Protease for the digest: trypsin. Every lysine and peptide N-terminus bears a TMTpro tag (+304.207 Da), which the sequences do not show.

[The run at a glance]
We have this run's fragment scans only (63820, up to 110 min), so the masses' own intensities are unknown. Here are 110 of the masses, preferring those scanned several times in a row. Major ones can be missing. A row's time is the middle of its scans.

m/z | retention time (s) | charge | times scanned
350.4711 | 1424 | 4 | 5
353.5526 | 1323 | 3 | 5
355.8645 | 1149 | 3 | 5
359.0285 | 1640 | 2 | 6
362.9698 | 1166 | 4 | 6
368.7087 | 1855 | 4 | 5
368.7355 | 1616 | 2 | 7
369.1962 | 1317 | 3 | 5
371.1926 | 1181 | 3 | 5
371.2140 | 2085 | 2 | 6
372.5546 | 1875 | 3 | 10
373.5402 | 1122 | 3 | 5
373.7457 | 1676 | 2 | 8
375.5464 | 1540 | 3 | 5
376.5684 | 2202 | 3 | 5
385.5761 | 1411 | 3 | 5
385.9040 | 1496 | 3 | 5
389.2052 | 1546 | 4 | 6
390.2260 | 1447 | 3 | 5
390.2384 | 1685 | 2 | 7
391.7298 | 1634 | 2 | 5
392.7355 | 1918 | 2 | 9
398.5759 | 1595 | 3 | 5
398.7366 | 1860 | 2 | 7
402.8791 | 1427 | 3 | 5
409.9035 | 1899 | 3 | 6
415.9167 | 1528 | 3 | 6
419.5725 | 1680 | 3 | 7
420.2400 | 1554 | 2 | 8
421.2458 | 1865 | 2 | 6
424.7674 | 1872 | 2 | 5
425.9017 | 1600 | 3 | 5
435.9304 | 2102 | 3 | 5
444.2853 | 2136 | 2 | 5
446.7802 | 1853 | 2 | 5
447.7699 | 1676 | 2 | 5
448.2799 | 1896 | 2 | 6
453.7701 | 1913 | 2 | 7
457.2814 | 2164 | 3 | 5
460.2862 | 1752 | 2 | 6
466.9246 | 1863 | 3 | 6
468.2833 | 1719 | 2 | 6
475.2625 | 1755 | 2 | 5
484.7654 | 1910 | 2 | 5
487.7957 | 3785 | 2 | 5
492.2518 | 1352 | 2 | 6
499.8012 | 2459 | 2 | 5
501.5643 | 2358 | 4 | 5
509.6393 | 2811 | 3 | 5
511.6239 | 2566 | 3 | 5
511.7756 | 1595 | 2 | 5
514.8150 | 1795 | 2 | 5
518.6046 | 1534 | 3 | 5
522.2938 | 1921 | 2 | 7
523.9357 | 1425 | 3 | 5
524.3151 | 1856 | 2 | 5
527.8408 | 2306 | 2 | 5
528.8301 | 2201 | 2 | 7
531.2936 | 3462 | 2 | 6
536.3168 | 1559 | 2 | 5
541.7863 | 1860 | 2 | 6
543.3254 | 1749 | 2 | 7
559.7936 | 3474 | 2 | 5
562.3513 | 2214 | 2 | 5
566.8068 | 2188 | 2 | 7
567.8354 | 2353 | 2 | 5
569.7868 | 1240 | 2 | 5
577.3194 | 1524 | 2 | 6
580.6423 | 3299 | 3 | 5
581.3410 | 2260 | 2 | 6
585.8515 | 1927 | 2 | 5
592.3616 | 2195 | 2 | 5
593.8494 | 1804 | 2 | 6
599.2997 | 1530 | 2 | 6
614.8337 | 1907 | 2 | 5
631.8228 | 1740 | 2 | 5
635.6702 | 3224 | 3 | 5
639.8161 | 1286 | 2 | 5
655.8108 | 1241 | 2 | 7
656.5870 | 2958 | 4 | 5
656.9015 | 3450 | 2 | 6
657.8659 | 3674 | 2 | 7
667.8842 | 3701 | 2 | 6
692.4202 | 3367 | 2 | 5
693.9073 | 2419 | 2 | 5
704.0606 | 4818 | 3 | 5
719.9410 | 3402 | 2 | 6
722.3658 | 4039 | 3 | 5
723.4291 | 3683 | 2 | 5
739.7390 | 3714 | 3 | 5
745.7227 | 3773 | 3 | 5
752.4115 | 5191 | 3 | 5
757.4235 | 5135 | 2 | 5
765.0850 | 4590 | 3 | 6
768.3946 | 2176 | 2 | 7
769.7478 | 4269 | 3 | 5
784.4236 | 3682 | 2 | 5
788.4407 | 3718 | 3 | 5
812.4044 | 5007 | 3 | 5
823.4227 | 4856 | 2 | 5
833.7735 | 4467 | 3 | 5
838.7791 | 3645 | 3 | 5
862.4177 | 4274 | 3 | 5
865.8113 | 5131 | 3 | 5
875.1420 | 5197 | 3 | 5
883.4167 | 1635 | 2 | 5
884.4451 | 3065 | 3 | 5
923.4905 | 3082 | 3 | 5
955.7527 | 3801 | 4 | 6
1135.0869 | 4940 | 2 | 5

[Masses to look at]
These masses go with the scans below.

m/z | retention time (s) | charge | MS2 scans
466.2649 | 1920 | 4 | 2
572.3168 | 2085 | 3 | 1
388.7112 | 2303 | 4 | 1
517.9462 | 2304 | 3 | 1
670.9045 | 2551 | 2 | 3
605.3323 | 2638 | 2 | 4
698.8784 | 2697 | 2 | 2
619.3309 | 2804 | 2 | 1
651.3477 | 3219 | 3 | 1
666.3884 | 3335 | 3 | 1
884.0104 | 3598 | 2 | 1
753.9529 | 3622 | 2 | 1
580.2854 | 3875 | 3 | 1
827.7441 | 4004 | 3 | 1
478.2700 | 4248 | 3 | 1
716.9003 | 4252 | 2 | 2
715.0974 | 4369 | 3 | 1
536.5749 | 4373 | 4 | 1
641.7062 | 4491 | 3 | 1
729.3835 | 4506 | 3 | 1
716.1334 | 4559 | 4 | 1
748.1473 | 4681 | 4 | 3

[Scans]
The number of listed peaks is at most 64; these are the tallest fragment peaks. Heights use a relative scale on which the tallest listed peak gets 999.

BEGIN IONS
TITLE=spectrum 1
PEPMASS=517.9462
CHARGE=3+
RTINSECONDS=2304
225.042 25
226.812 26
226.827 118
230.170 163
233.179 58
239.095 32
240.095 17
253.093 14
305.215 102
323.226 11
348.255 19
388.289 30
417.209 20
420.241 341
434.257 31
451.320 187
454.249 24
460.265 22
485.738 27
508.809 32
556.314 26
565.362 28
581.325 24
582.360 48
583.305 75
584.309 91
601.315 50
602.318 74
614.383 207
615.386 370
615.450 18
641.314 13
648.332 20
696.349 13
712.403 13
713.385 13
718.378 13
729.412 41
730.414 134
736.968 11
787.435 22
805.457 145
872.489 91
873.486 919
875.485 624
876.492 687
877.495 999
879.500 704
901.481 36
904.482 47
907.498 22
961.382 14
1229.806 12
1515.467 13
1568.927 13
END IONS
Sequence: EFHDHMK (good)
Identified fragments:
y1 451.32
whole tag 305.22
y2 582.36
b1 434.26
b5^2 485.74
b2 581.33
b4^2 417.21
b3 718.38

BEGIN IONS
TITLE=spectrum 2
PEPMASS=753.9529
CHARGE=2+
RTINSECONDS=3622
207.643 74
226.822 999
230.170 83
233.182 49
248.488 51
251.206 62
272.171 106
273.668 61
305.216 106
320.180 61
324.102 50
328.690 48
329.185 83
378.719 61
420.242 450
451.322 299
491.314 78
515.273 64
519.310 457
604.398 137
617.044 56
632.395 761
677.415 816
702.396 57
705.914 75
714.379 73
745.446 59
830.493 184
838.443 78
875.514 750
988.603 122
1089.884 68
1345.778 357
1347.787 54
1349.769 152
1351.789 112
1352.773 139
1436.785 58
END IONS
Sequence: DVLPTPEK (good)
Identified fragments:
y3 677.42
b3 632.40
y5 875.51
b2 519.31
b1 420.24
y1 451.32
b5 830.49
a3 604.40
y6 988.60
whole tag 305.22
a2 491.31
parent-NH3^2 745.45

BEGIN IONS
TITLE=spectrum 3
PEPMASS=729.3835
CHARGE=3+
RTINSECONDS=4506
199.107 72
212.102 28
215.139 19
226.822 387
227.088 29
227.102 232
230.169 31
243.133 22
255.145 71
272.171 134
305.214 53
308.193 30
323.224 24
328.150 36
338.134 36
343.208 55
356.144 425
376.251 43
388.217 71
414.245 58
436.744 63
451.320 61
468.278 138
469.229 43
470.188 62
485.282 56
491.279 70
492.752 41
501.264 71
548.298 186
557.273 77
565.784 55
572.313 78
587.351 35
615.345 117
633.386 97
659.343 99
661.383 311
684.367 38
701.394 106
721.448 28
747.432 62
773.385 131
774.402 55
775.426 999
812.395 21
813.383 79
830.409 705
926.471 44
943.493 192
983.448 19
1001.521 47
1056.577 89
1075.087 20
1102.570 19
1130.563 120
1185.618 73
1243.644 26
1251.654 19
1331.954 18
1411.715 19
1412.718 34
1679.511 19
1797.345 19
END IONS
Sequence: ADGINPEELLGNSSAAAPR (firm)
Identified fragments:
b5 775.43
y9 830.41
int. PEE 356.14
b4 661.38
int. PE 227.10
y10 943.49
b3 548.30
y2 272.17
y8 773.39
b8 1130.56
y7 659.34
a4 633.39
y11 1056.58
y9-NH3 813.38
y6 572.31
y12 1185.62
int. PE-CO 199.11
y2-NH3 255.15
b2 491.28
a5 747.43
int. NPEE 470.19
y4 414.25
y5 485.28
y3 343.21
whole tag 305.21
b7 1001.52
y10-NH3 926.47
b1 376.25
int. PEEL 469.23
int. PEE-H2O 338.13
int. NP 212.10
b9 1243.64
int. EL 243.13
y9-H2O 812.40
int. EL-CO 215.14
y14 1411.72
a8 1102.57

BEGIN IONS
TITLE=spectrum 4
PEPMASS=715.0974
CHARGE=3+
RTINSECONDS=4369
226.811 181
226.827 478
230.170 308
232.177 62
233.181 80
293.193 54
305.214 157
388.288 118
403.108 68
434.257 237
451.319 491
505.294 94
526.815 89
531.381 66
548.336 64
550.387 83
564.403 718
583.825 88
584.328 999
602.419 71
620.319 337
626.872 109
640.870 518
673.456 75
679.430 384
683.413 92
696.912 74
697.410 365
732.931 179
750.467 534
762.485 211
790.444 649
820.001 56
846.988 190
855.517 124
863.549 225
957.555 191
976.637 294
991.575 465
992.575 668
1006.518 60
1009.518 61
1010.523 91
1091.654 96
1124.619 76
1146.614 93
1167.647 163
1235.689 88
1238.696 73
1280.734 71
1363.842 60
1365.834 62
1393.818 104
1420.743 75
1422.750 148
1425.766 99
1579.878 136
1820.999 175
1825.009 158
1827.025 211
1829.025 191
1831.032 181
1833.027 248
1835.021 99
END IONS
Sequence: EADKDIIADLK (firm)
Identified fragments:
b5^2 584.33
y2 564.40
b9^2 790.44
y4 750.47
b6^2 640.87
y1 451.32
y3 679.43
b7^2 697.41
b3 620.32
y6 976.64
b1 434.26
y5 863.55
y8^2 762.49
b10^2 846.99
b8^2 732.93
b5 1167.65
whole tag 305.21
b9 1579.88
y10^2 855.52
b7 1393.82
y7 1091.65
b2 505.29
b4^2 526.82
b6 1280.73
int. DK 548.34
y9^2 820.00

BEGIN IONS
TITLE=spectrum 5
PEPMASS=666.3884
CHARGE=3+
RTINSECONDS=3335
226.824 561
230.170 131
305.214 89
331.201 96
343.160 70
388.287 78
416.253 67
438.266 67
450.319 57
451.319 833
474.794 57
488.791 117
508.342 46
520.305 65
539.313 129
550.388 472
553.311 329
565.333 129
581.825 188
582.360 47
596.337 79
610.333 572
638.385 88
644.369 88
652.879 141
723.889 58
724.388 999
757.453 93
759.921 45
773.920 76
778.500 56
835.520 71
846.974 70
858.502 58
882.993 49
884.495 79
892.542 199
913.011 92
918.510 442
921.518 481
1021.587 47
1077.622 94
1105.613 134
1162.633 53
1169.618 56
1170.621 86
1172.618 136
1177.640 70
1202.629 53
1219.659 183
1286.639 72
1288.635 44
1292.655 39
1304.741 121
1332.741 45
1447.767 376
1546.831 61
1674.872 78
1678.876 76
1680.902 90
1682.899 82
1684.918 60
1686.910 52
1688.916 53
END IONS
Sequence: RAELTTEGGLDVK (firm)
Identified fragments:
b11^2 724.39
y1 451.32
b9^2 610.33
y2 550.39
b11 1447.77
b7^2 553.31
y6 892.54
b8^2 581.83
b9 1219.66
b7 1105.61
a10 1304.74
b6^2 488.79
b3^2 331.20
a7 1077.62
b4-NH3 757.45
whole tag 305.21
b3-NH3 644.37
b12^2 773.92
y5 835.52
int. GGLD 343.16
b5^2 438.27
b12 1546.83
b5-NH3 858.50
y4 778.50
b8 1162.63
b9-NH3 1202.63
y7 1021.59
y12-H2O^2 759.92
b10 1332.74

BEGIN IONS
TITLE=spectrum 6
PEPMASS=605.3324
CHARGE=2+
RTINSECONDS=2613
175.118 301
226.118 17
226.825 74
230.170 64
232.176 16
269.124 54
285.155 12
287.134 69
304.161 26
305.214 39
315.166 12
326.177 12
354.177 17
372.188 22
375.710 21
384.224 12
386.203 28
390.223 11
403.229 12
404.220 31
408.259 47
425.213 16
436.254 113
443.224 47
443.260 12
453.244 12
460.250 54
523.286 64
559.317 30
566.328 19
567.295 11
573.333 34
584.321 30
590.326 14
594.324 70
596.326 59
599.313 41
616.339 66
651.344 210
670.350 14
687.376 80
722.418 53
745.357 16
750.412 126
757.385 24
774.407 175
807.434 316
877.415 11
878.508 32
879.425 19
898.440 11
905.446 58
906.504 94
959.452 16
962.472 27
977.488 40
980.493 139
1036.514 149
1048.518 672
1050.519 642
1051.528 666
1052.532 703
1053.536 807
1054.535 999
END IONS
Sequence: MSAGVGVER (firm)
Identified fragments:
b6 807.43
y1 175.12
b4 651.34
y8 774.41
b5 750.41
b1 436.25
b7 906.50
y7 687.38
b3 594.32
y2-NH3 287.13
y6 616.34
b2 523.29
parent-H2O^2 596.33
y4 460.25
a5 722.42
a1 408.26
y4-NH3 443.22
y6-NH3 599.31
whole tag 305.21
a7 878.51
y5 559.32
y3-NH3 386.20
y2 304.16
y8-NH3 757.39
a3 566.33
y7-NH3 670.35
int. AGVG 285.16
int. SAGV 315.17
y3 403.23

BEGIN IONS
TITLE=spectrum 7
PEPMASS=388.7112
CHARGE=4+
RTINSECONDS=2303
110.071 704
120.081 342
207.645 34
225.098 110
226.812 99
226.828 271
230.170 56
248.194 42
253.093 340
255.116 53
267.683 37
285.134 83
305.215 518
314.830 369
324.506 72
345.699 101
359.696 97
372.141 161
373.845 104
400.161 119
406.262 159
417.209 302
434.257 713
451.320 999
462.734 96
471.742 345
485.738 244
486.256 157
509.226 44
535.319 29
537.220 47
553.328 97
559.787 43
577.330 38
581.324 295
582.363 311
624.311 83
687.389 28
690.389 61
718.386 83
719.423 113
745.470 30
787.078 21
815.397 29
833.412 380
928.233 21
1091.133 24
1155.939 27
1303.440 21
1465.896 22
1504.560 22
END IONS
The same neutral mass as scan 1, in a different charge state and at about the same time. Shared peaks include that scan's b1, b2, b3, b4^2, b5^2, y1 and y2.
Sequence: EFHDHMK (firm)
Identified fragments:
y1 451.32
b1 434.26
Imm-H 110.07
whole tag 305.22
b4 833.41
Imm-F 120.08
int. HD 253.09
y2 582.36
b4^2 417.21
b2 581.32
b5^2 485.74
a1 406.26
y5^2 486.26
int. FHD 400.16
y3 719.42
int. HD-CO 225.10
b3^2 359.70
a2 553.33
int. FH 285.13
b3 718.39
y5^3 324.51
a3 690.39
int. FHDH 537.22
y6^2 559.79
b4-H2O 815.40

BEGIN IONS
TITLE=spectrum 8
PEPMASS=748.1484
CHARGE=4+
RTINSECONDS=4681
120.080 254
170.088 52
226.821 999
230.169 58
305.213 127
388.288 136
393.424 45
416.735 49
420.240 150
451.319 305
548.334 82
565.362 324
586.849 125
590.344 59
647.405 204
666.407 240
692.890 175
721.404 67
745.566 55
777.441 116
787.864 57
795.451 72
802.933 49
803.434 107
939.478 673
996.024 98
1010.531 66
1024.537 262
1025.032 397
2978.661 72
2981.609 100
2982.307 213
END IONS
Sequence: DIGIEAIRPN(deam)GYTGDIGFETNK (good)
Identified fragments:
b15^2 939.48
b17^2+i 1025.03
y2 565.36
y1 451.32
b17^2 1024.54
Imm-F 120.08
y3 666.41
b10^2 692.89
b1 420.24
whole tag 305.21
b8^2 586.85
y4-H2O 777.44
b16^2 996.02
y2-NH3 548.33
y4 795.45
b11^2 721.40
b3 590.34
b12^2 802.93

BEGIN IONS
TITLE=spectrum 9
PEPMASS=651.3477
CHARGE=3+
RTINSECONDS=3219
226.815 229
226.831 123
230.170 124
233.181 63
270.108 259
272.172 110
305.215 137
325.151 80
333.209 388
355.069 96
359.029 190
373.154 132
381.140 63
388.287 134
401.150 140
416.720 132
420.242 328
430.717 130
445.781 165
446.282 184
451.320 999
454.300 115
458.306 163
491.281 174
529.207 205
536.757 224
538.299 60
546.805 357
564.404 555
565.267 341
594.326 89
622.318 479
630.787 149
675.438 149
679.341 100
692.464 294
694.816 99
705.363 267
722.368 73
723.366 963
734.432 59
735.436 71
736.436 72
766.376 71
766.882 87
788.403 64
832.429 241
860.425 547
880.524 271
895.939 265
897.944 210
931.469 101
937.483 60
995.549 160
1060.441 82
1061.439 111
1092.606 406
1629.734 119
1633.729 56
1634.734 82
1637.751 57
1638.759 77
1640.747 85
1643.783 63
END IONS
Sequence: DAMTHPDGMQIK (firm)
Identified fragments:
y1 451.32
b4 723.37
y2 564.40
b5 860.43
b3 622.32
y7 1092.61
y7^2 546.81
b8^2 565.27
b1 420.24
y3 692.46
y5 880.52
int. PDG 270.11
a5 832.43
b7^2 536.76
int. PDGMQ 529.21
b2 491.28
y6 995.55
b9^2 630.79
y3-NH3 675.44
int. PDGM 401.15
whole tag 305.22
b5^2 430.72
b10^2 694.82
a3 594.33
y10-H2O^2 722.37

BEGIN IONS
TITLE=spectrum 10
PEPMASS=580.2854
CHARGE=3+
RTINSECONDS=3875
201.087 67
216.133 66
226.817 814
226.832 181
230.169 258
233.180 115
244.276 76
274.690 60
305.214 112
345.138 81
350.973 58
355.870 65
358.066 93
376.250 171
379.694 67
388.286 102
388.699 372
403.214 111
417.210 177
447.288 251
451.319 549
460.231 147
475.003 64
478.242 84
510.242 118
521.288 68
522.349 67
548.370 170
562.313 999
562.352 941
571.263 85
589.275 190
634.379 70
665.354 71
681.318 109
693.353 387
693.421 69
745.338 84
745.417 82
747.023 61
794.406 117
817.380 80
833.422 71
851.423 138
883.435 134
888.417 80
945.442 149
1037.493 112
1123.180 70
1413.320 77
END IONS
Sequence: AADMTGADIEAMT(-h2o)R (tentative) or AADMTGADIE(-h2o)AMTR (speculative)
Identified fragments, taking the likeliest candidate:
b3 562.31
b4 693.35
b2 447.29
y5 589.28
b1 376.25
y9 945.44
y4 460.23
b6 851.42
b5 794.41
b8 1037.49
whole tag 305.21
y5-H2O 571.26
int. TGAD 345.14
y7 817.38
y8 888.42
a4 665.35

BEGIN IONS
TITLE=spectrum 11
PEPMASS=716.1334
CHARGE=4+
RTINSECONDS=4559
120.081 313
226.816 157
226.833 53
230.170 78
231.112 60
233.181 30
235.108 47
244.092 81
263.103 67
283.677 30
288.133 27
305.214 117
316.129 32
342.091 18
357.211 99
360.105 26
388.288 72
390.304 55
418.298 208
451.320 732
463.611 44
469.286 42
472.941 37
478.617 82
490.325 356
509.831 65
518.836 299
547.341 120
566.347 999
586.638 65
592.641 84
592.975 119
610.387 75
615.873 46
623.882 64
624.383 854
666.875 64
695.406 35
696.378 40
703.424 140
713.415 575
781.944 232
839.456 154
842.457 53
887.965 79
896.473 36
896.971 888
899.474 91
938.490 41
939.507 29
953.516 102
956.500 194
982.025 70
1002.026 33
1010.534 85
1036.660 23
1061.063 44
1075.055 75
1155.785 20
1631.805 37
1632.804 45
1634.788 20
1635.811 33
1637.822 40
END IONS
Sequence: IEKGPNWEDDLGGEFDK (firm)
Identified fragments:
y2 566.35
b10^2 896.97
b6^2 624.38
y1 451.32
y3 713.42
b3^2 490.33
Imm-F 120.08
b4^2 518.84
b8^2 781.94
b1 418.30
y6 956.50
b9^2 839.46
b2 547.34
whole tag 305.21
b11^2 953.52
y3^2 357.21
y5 899.47
b13^2 1010.53
int. GGE 244.09
b10-H2O^2 887.97
b14^2 1075.06
b12^2 982.03
int. FD 263.10
b4-H2O^2 509.83
a1 390.30
y4 842.46
int. FD-CO 235.11
b6-NH3^2 615.87
y6-H2O 938.49
y3-H2O 695.41
b13-NH3^2 1002.03
int. WE 316.13
y2^2 283.68
int. WE-CO 288.13
int. EDD 360.11
b4 1036.66
int. EDD-H2O 342.09

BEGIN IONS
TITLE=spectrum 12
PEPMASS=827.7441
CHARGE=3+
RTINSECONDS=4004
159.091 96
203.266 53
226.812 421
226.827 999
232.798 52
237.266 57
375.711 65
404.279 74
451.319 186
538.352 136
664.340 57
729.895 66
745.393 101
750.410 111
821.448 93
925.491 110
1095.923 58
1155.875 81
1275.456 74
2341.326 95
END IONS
Sequence: VM(ox)AQAWTADDFGSNESK (good)
Identified fragments:
y1 451.32
y2 538.35
b4 750.41
y6 925.49
Imm-W 159.09
b5 821.45
b1 404.28

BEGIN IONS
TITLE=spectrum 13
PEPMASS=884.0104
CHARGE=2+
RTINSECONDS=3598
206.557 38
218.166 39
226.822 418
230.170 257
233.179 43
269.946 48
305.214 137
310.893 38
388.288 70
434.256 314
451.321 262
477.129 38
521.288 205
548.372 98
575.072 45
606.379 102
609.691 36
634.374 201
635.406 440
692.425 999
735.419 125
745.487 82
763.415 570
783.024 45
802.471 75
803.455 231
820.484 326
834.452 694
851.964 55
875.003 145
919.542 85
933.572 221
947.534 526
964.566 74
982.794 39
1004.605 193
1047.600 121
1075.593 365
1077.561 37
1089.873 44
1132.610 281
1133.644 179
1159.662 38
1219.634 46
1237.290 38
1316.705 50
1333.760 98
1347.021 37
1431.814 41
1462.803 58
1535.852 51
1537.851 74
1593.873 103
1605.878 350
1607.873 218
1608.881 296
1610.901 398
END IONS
Sequence: ESLEALQGPSK (firm)
Identified fragments:
y4 692.43
b5 834.45
b4 763.42
b6 947.53
y3 635.41
b7 1075.59
y5 820.48
b1 434.26
b8 1132.61
y1 451.32
y5-NH3 803.46
y6 933.57
b2 521.29
b3 634.37
y7 1004.61
y8 1133.64
parent-H2O^2 875.00
whole tag 305.21
a4 735.42
a7 1047.60
a3 606.38
y10 1333.76
a6 919.54
y5-H2O 802.47
b10 1316.71

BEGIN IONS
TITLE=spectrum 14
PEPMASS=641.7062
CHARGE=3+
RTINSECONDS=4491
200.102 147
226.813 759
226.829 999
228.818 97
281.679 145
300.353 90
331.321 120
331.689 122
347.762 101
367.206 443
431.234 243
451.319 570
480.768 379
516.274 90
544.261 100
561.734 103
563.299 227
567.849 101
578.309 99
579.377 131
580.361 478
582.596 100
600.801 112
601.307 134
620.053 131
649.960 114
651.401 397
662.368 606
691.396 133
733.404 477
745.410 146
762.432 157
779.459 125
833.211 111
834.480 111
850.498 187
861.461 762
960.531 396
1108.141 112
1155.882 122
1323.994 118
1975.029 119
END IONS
Sequence: EEVAQVLAQAEK (firm)
Identified fragments:
b5 861.46
b3 662.37
y1 451.32
y2 580.36
b4 733.40
y3 651.40
b6 960.53
b2 563.30
y5 850.50
y4-NH3 762.43
int. AQ 200.10
y2-H2O^2 281.68
y4 779.46

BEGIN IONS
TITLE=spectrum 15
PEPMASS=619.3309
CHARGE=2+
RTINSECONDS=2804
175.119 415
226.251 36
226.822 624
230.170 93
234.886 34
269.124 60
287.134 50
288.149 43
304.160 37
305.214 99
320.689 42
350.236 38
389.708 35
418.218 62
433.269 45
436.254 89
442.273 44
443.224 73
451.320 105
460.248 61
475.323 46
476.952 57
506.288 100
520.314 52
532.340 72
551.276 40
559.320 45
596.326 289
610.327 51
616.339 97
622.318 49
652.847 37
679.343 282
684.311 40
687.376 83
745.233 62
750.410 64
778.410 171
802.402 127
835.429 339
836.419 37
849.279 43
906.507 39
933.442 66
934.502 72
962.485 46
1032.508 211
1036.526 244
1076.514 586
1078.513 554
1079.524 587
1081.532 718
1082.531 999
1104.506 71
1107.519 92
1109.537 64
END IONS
Relative to scan 6, this peptide measures about 28.00 Da heavier. The peaks in common include scan 6's b1, y1, y2, y4, y5, y6 and y7. Shifted by that mass: scan 6's b2 to 551.28, b3 to 622.32, b4 to 679.34, b5 to 778.41, b6 to 835.43.
Sequence: MS(fo)AGVGVER (good)
Identified fragments:
y1 175.12
b6 835.43
b4 679.34
b5 778.41
y8 802.40
whole tag 305.21
y6 616.34
b1 436.25
y7 687.38
y4-NH3 443.22
b7 934.50
a5 750.41
y4 460.25
parent-H2O^2 610.33
y2-NH3 287.13
b3 622.32
y5 559.32
b2 551.28
a7 906.51
y2 304.16

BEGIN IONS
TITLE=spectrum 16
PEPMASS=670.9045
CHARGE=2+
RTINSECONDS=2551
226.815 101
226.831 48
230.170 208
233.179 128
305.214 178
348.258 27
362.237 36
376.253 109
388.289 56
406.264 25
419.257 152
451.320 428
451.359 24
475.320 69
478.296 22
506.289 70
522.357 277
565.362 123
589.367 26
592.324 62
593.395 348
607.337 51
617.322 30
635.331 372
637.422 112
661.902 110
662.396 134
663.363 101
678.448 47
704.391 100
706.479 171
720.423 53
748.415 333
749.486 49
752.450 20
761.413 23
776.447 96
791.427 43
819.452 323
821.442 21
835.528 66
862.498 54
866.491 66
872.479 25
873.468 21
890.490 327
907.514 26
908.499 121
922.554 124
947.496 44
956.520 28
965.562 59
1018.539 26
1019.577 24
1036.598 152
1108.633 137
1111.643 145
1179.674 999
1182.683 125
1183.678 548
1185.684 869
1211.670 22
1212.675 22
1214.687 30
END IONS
Sequence: NSEIAAK (fair) or NSELAAK (speculative)
Identified fragments, taking the likeliest candidate:
y1 451.32
b3 635.33
y3 593.40
b4 748.42
b6 890.49
b5 819.45
y2 522.36
whole tag 305.21
y4 706.48
b1 419.26
parent-NH3^2 662.40
y6 922.55
parent-H2O^2 661.90
b2 506.29
y5 835.53
a6 862.50
a4 720.42
a3 607.34
b3-H2O 617.32
b6-H2O 872.48
a2 478.30
b6-NH3 873.47

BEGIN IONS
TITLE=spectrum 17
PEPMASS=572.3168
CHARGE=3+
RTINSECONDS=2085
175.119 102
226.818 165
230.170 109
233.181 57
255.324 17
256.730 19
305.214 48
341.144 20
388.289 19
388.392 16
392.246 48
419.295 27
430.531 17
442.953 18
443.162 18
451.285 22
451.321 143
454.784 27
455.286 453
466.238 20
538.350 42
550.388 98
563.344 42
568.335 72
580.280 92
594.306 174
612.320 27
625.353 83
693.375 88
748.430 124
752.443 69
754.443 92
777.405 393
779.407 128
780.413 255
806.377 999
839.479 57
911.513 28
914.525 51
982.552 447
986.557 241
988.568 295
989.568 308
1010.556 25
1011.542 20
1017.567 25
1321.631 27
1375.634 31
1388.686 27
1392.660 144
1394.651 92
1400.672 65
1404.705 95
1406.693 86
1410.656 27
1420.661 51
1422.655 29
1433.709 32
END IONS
Sequence: GKDPENYQR (good)
Identified fragments:
y6 806.38
b3^2 455.29
y1 175.12
y4 580.28
b6^2 625.35
b5^2 568.34
whole tag 305.21
y3 466.24
int. PEN 341.14

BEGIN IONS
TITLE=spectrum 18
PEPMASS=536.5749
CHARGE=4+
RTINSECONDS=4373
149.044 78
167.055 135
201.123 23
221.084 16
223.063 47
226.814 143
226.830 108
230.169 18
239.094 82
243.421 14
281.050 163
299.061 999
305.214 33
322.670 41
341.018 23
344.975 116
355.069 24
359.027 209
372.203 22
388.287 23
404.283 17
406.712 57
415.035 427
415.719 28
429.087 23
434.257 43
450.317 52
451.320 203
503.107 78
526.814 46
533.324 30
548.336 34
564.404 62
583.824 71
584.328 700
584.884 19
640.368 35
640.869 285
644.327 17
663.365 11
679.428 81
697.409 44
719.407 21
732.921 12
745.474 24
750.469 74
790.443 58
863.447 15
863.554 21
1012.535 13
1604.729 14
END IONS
The same neutral mass as scan 4, at another charge and at about the same time. The peaks in common include that scan's b7^2, b8^2, b9^2, y1, y2, y3, y4 and y5.
Sequence: EADKDIIADLK (firm)
Identified fragments:
b5^2 584.33
b6^2 640.87
y1 451.32
y3 679.43
y4 750.47
y2 564.40
b9^2 790.44
b4^2 526.81
b7^2 697.41
b1 434.26
whole tag 305.21
y5 863.55
b8^2 732.92
int. DKD 663.37

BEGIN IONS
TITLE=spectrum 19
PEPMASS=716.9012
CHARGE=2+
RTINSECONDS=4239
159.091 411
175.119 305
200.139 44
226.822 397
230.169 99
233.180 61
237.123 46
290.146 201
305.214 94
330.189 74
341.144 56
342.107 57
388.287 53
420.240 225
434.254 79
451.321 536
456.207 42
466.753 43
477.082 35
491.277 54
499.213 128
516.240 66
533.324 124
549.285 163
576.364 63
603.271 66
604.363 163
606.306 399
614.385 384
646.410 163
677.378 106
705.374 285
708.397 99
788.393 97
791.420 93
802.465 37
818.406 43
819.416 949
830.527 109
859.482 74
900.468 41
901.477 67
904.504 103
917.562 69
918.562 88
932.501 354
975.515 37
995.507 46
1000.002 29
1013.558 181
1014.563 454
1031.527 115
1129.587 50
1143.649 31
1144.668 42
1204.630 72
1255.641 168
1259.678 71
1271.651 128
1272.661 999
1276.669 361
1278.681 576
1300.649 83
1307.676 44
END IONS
Sequence: DLLALSPEDR (firm)
Identified fragments:
y1 175.12
b1 420.24
y2 290.15
y9 1013.56
b3 646.41
y4-NH3 499.21
b2 533.32
b5 830.53
whole tag 305.21
b6 917.56
y4 516.24
y5 603.27
y8 900.47
b8 1143.65
Probably co-isolated: EDGVNIWGDGSTYK, 3+, precursor 717.04. Ions: y1 451.32, b2 549.29, b3 606.31, y2 614.39, b4 705.37, y4 802.47, b5 819.42, y5 859.48, b6 932.50, y7 1031.53

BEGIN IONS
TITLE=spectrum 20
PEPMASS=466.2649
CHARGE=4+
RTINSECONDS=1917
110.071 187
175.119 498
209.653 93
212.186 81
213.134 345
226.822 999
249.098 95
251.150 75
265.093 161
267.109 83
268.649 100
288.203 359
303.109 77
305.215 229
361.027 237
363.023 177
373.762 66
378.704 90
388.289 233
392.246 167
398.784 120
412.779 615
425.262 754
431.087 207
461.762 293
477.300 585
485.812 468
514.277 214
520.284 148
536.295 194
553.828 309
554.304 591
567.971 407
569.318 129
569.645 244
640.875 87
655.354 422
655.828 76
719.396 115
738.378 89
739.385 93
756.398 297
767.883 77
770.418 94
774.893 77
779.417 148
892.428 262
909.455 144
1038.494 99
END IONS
Sequence: SKEH(ox)TTEHLR (good)
Identified fragments:
y3 425.26
b2^2 412.78
y4 554.30
b3^2 477.30
y1 175.12
y5 655.35
y2 288.20
y3^2 213.13
b4^2 553.83
y6 756.40
parent-H2O^4 461.76
y7-NH3 892.43
whole tag 305.22
y4-H2O 536.30
Imm-H 110.07
b1 392.25
b8-NH3^2 779.42
y7 909.46
b7^2 719.40
y4-H2O^2 268.65
y8 1038.49
int. EH-H2O 249.10
y6^2 378.70
int. EH 267.11
int. HL 251.15

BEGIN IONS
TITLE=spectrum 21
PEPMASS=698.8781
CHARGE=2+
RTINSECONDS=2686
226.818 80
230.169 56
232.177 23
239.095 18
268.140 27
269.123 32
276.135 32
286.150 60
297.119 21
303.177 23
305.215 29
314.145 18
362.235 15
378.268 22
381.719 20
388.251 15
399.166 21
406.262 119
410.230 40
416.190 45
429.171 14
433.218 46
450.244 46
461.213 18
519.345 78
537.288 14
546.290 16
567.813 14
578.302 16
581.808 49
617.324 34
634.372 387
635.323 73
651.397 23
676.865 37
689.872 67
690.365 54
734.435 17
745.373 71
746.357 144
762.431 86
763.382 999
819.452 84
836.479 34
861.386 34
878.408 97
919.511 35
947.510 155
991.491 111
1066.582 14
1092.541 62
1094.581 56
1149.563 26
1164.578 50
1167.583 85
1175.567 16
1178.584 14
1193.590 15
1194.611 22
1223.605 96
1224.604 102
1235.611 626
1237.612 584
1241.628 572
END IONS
Sequence: TLDQGQFQR (firm)
Identified fragments:
y6 763.38
b3 634.37
b6 947.51
y6-NH3 746.36
b1 406.26
y8 991.49
y7 878.41
b4 762.43
b5 819.45
b2 519.35
y5 635.32
parent-H2O^2 689.87
y2-NH3 286.15
b7 1094.58
parent-NH3^2 690.37
y3 450.24
y3-NH3 433.22
a6 919.51
y7-NH3 861.39
int. QF 276.14
whole tag 305.22
y2 303.18
a1 378.27
int. QGQ 314.15
int. QGQF 461.21
a4 734.44
y4 578.30
a7 1066.58
int. DQGQ 429.17

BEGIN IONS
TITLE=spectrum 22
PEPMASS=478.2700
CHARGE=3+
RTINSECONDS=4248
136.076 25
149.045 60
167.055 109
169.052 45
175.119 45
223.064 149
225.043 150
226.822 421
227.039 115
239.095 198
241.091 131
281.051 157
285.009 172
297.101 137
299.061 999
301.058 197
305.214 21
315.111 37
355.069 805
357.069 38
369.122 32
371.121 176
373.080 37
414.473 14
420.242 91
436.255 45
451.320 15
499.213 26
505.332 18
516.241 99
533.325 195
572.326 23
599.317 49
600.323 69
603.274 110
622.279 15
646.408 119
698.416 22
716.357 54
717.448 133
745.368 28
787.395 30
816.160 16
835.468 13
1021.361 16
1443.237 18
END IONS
Same neutral mass as scan 19, in a different charge state and at about the same time. Shared peaks include scan 19's b1, b2, b3, y1, y4 and y5.
Sequence: DLLALSPEDR (firm)
Identified fragments:
b2 533.33
b4 717.45
b3 646.41
y5 603.27
y4 516.24
b1 420.24
y6 716.36
y1 175.12
y7 787.40
y4-NH3 499.21
whole tag 305.21
a2 505.33

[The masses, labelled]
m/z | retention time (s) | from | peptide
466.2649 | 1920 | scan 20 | SKEH(ox)TTEHLR
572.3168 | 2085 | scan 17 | GKDPENYQR
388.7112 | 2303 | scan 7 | EFHDHMK
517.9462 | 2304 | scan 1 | EFHDHMK
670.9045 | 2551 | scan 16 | NSEIAAK (I or L uncertain)
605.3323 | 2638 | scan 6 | MSAGVGVER
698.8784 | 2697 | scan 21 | TLDQGQFQR
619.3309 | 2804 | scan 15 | MS(fo)AGVGVER
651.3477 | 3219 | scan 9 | DAMTHPDGMQIK
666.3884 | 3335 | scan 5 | RAELTTEGGLDVK
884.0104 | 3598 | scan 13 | ESLEALQGPSK
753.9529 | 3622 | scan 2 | DVLPTPEK
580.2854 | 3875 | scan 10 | AADMTGADIEAMT(-h2o)R (site uncertain)
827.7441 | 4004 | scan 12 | VM(ox)AQAWTADDFGSNESK
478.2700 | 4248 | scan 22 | DLLALSPEDR
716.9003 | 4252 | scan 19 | DLLALSPEDR
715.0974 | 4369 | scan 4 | EADKDIIADLK
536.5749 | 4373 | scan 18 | EADKDIIADLK
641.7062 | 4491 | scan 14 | EEVAQVLAQAEK
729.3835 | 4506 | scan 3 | ADGINPEELLGNSSAAAPR
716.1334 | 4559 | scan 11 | IEKGPNWEDDLGGEFDK
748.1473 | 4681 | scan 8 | DIGIEAIRPN(deam)GYTGDIGFETNK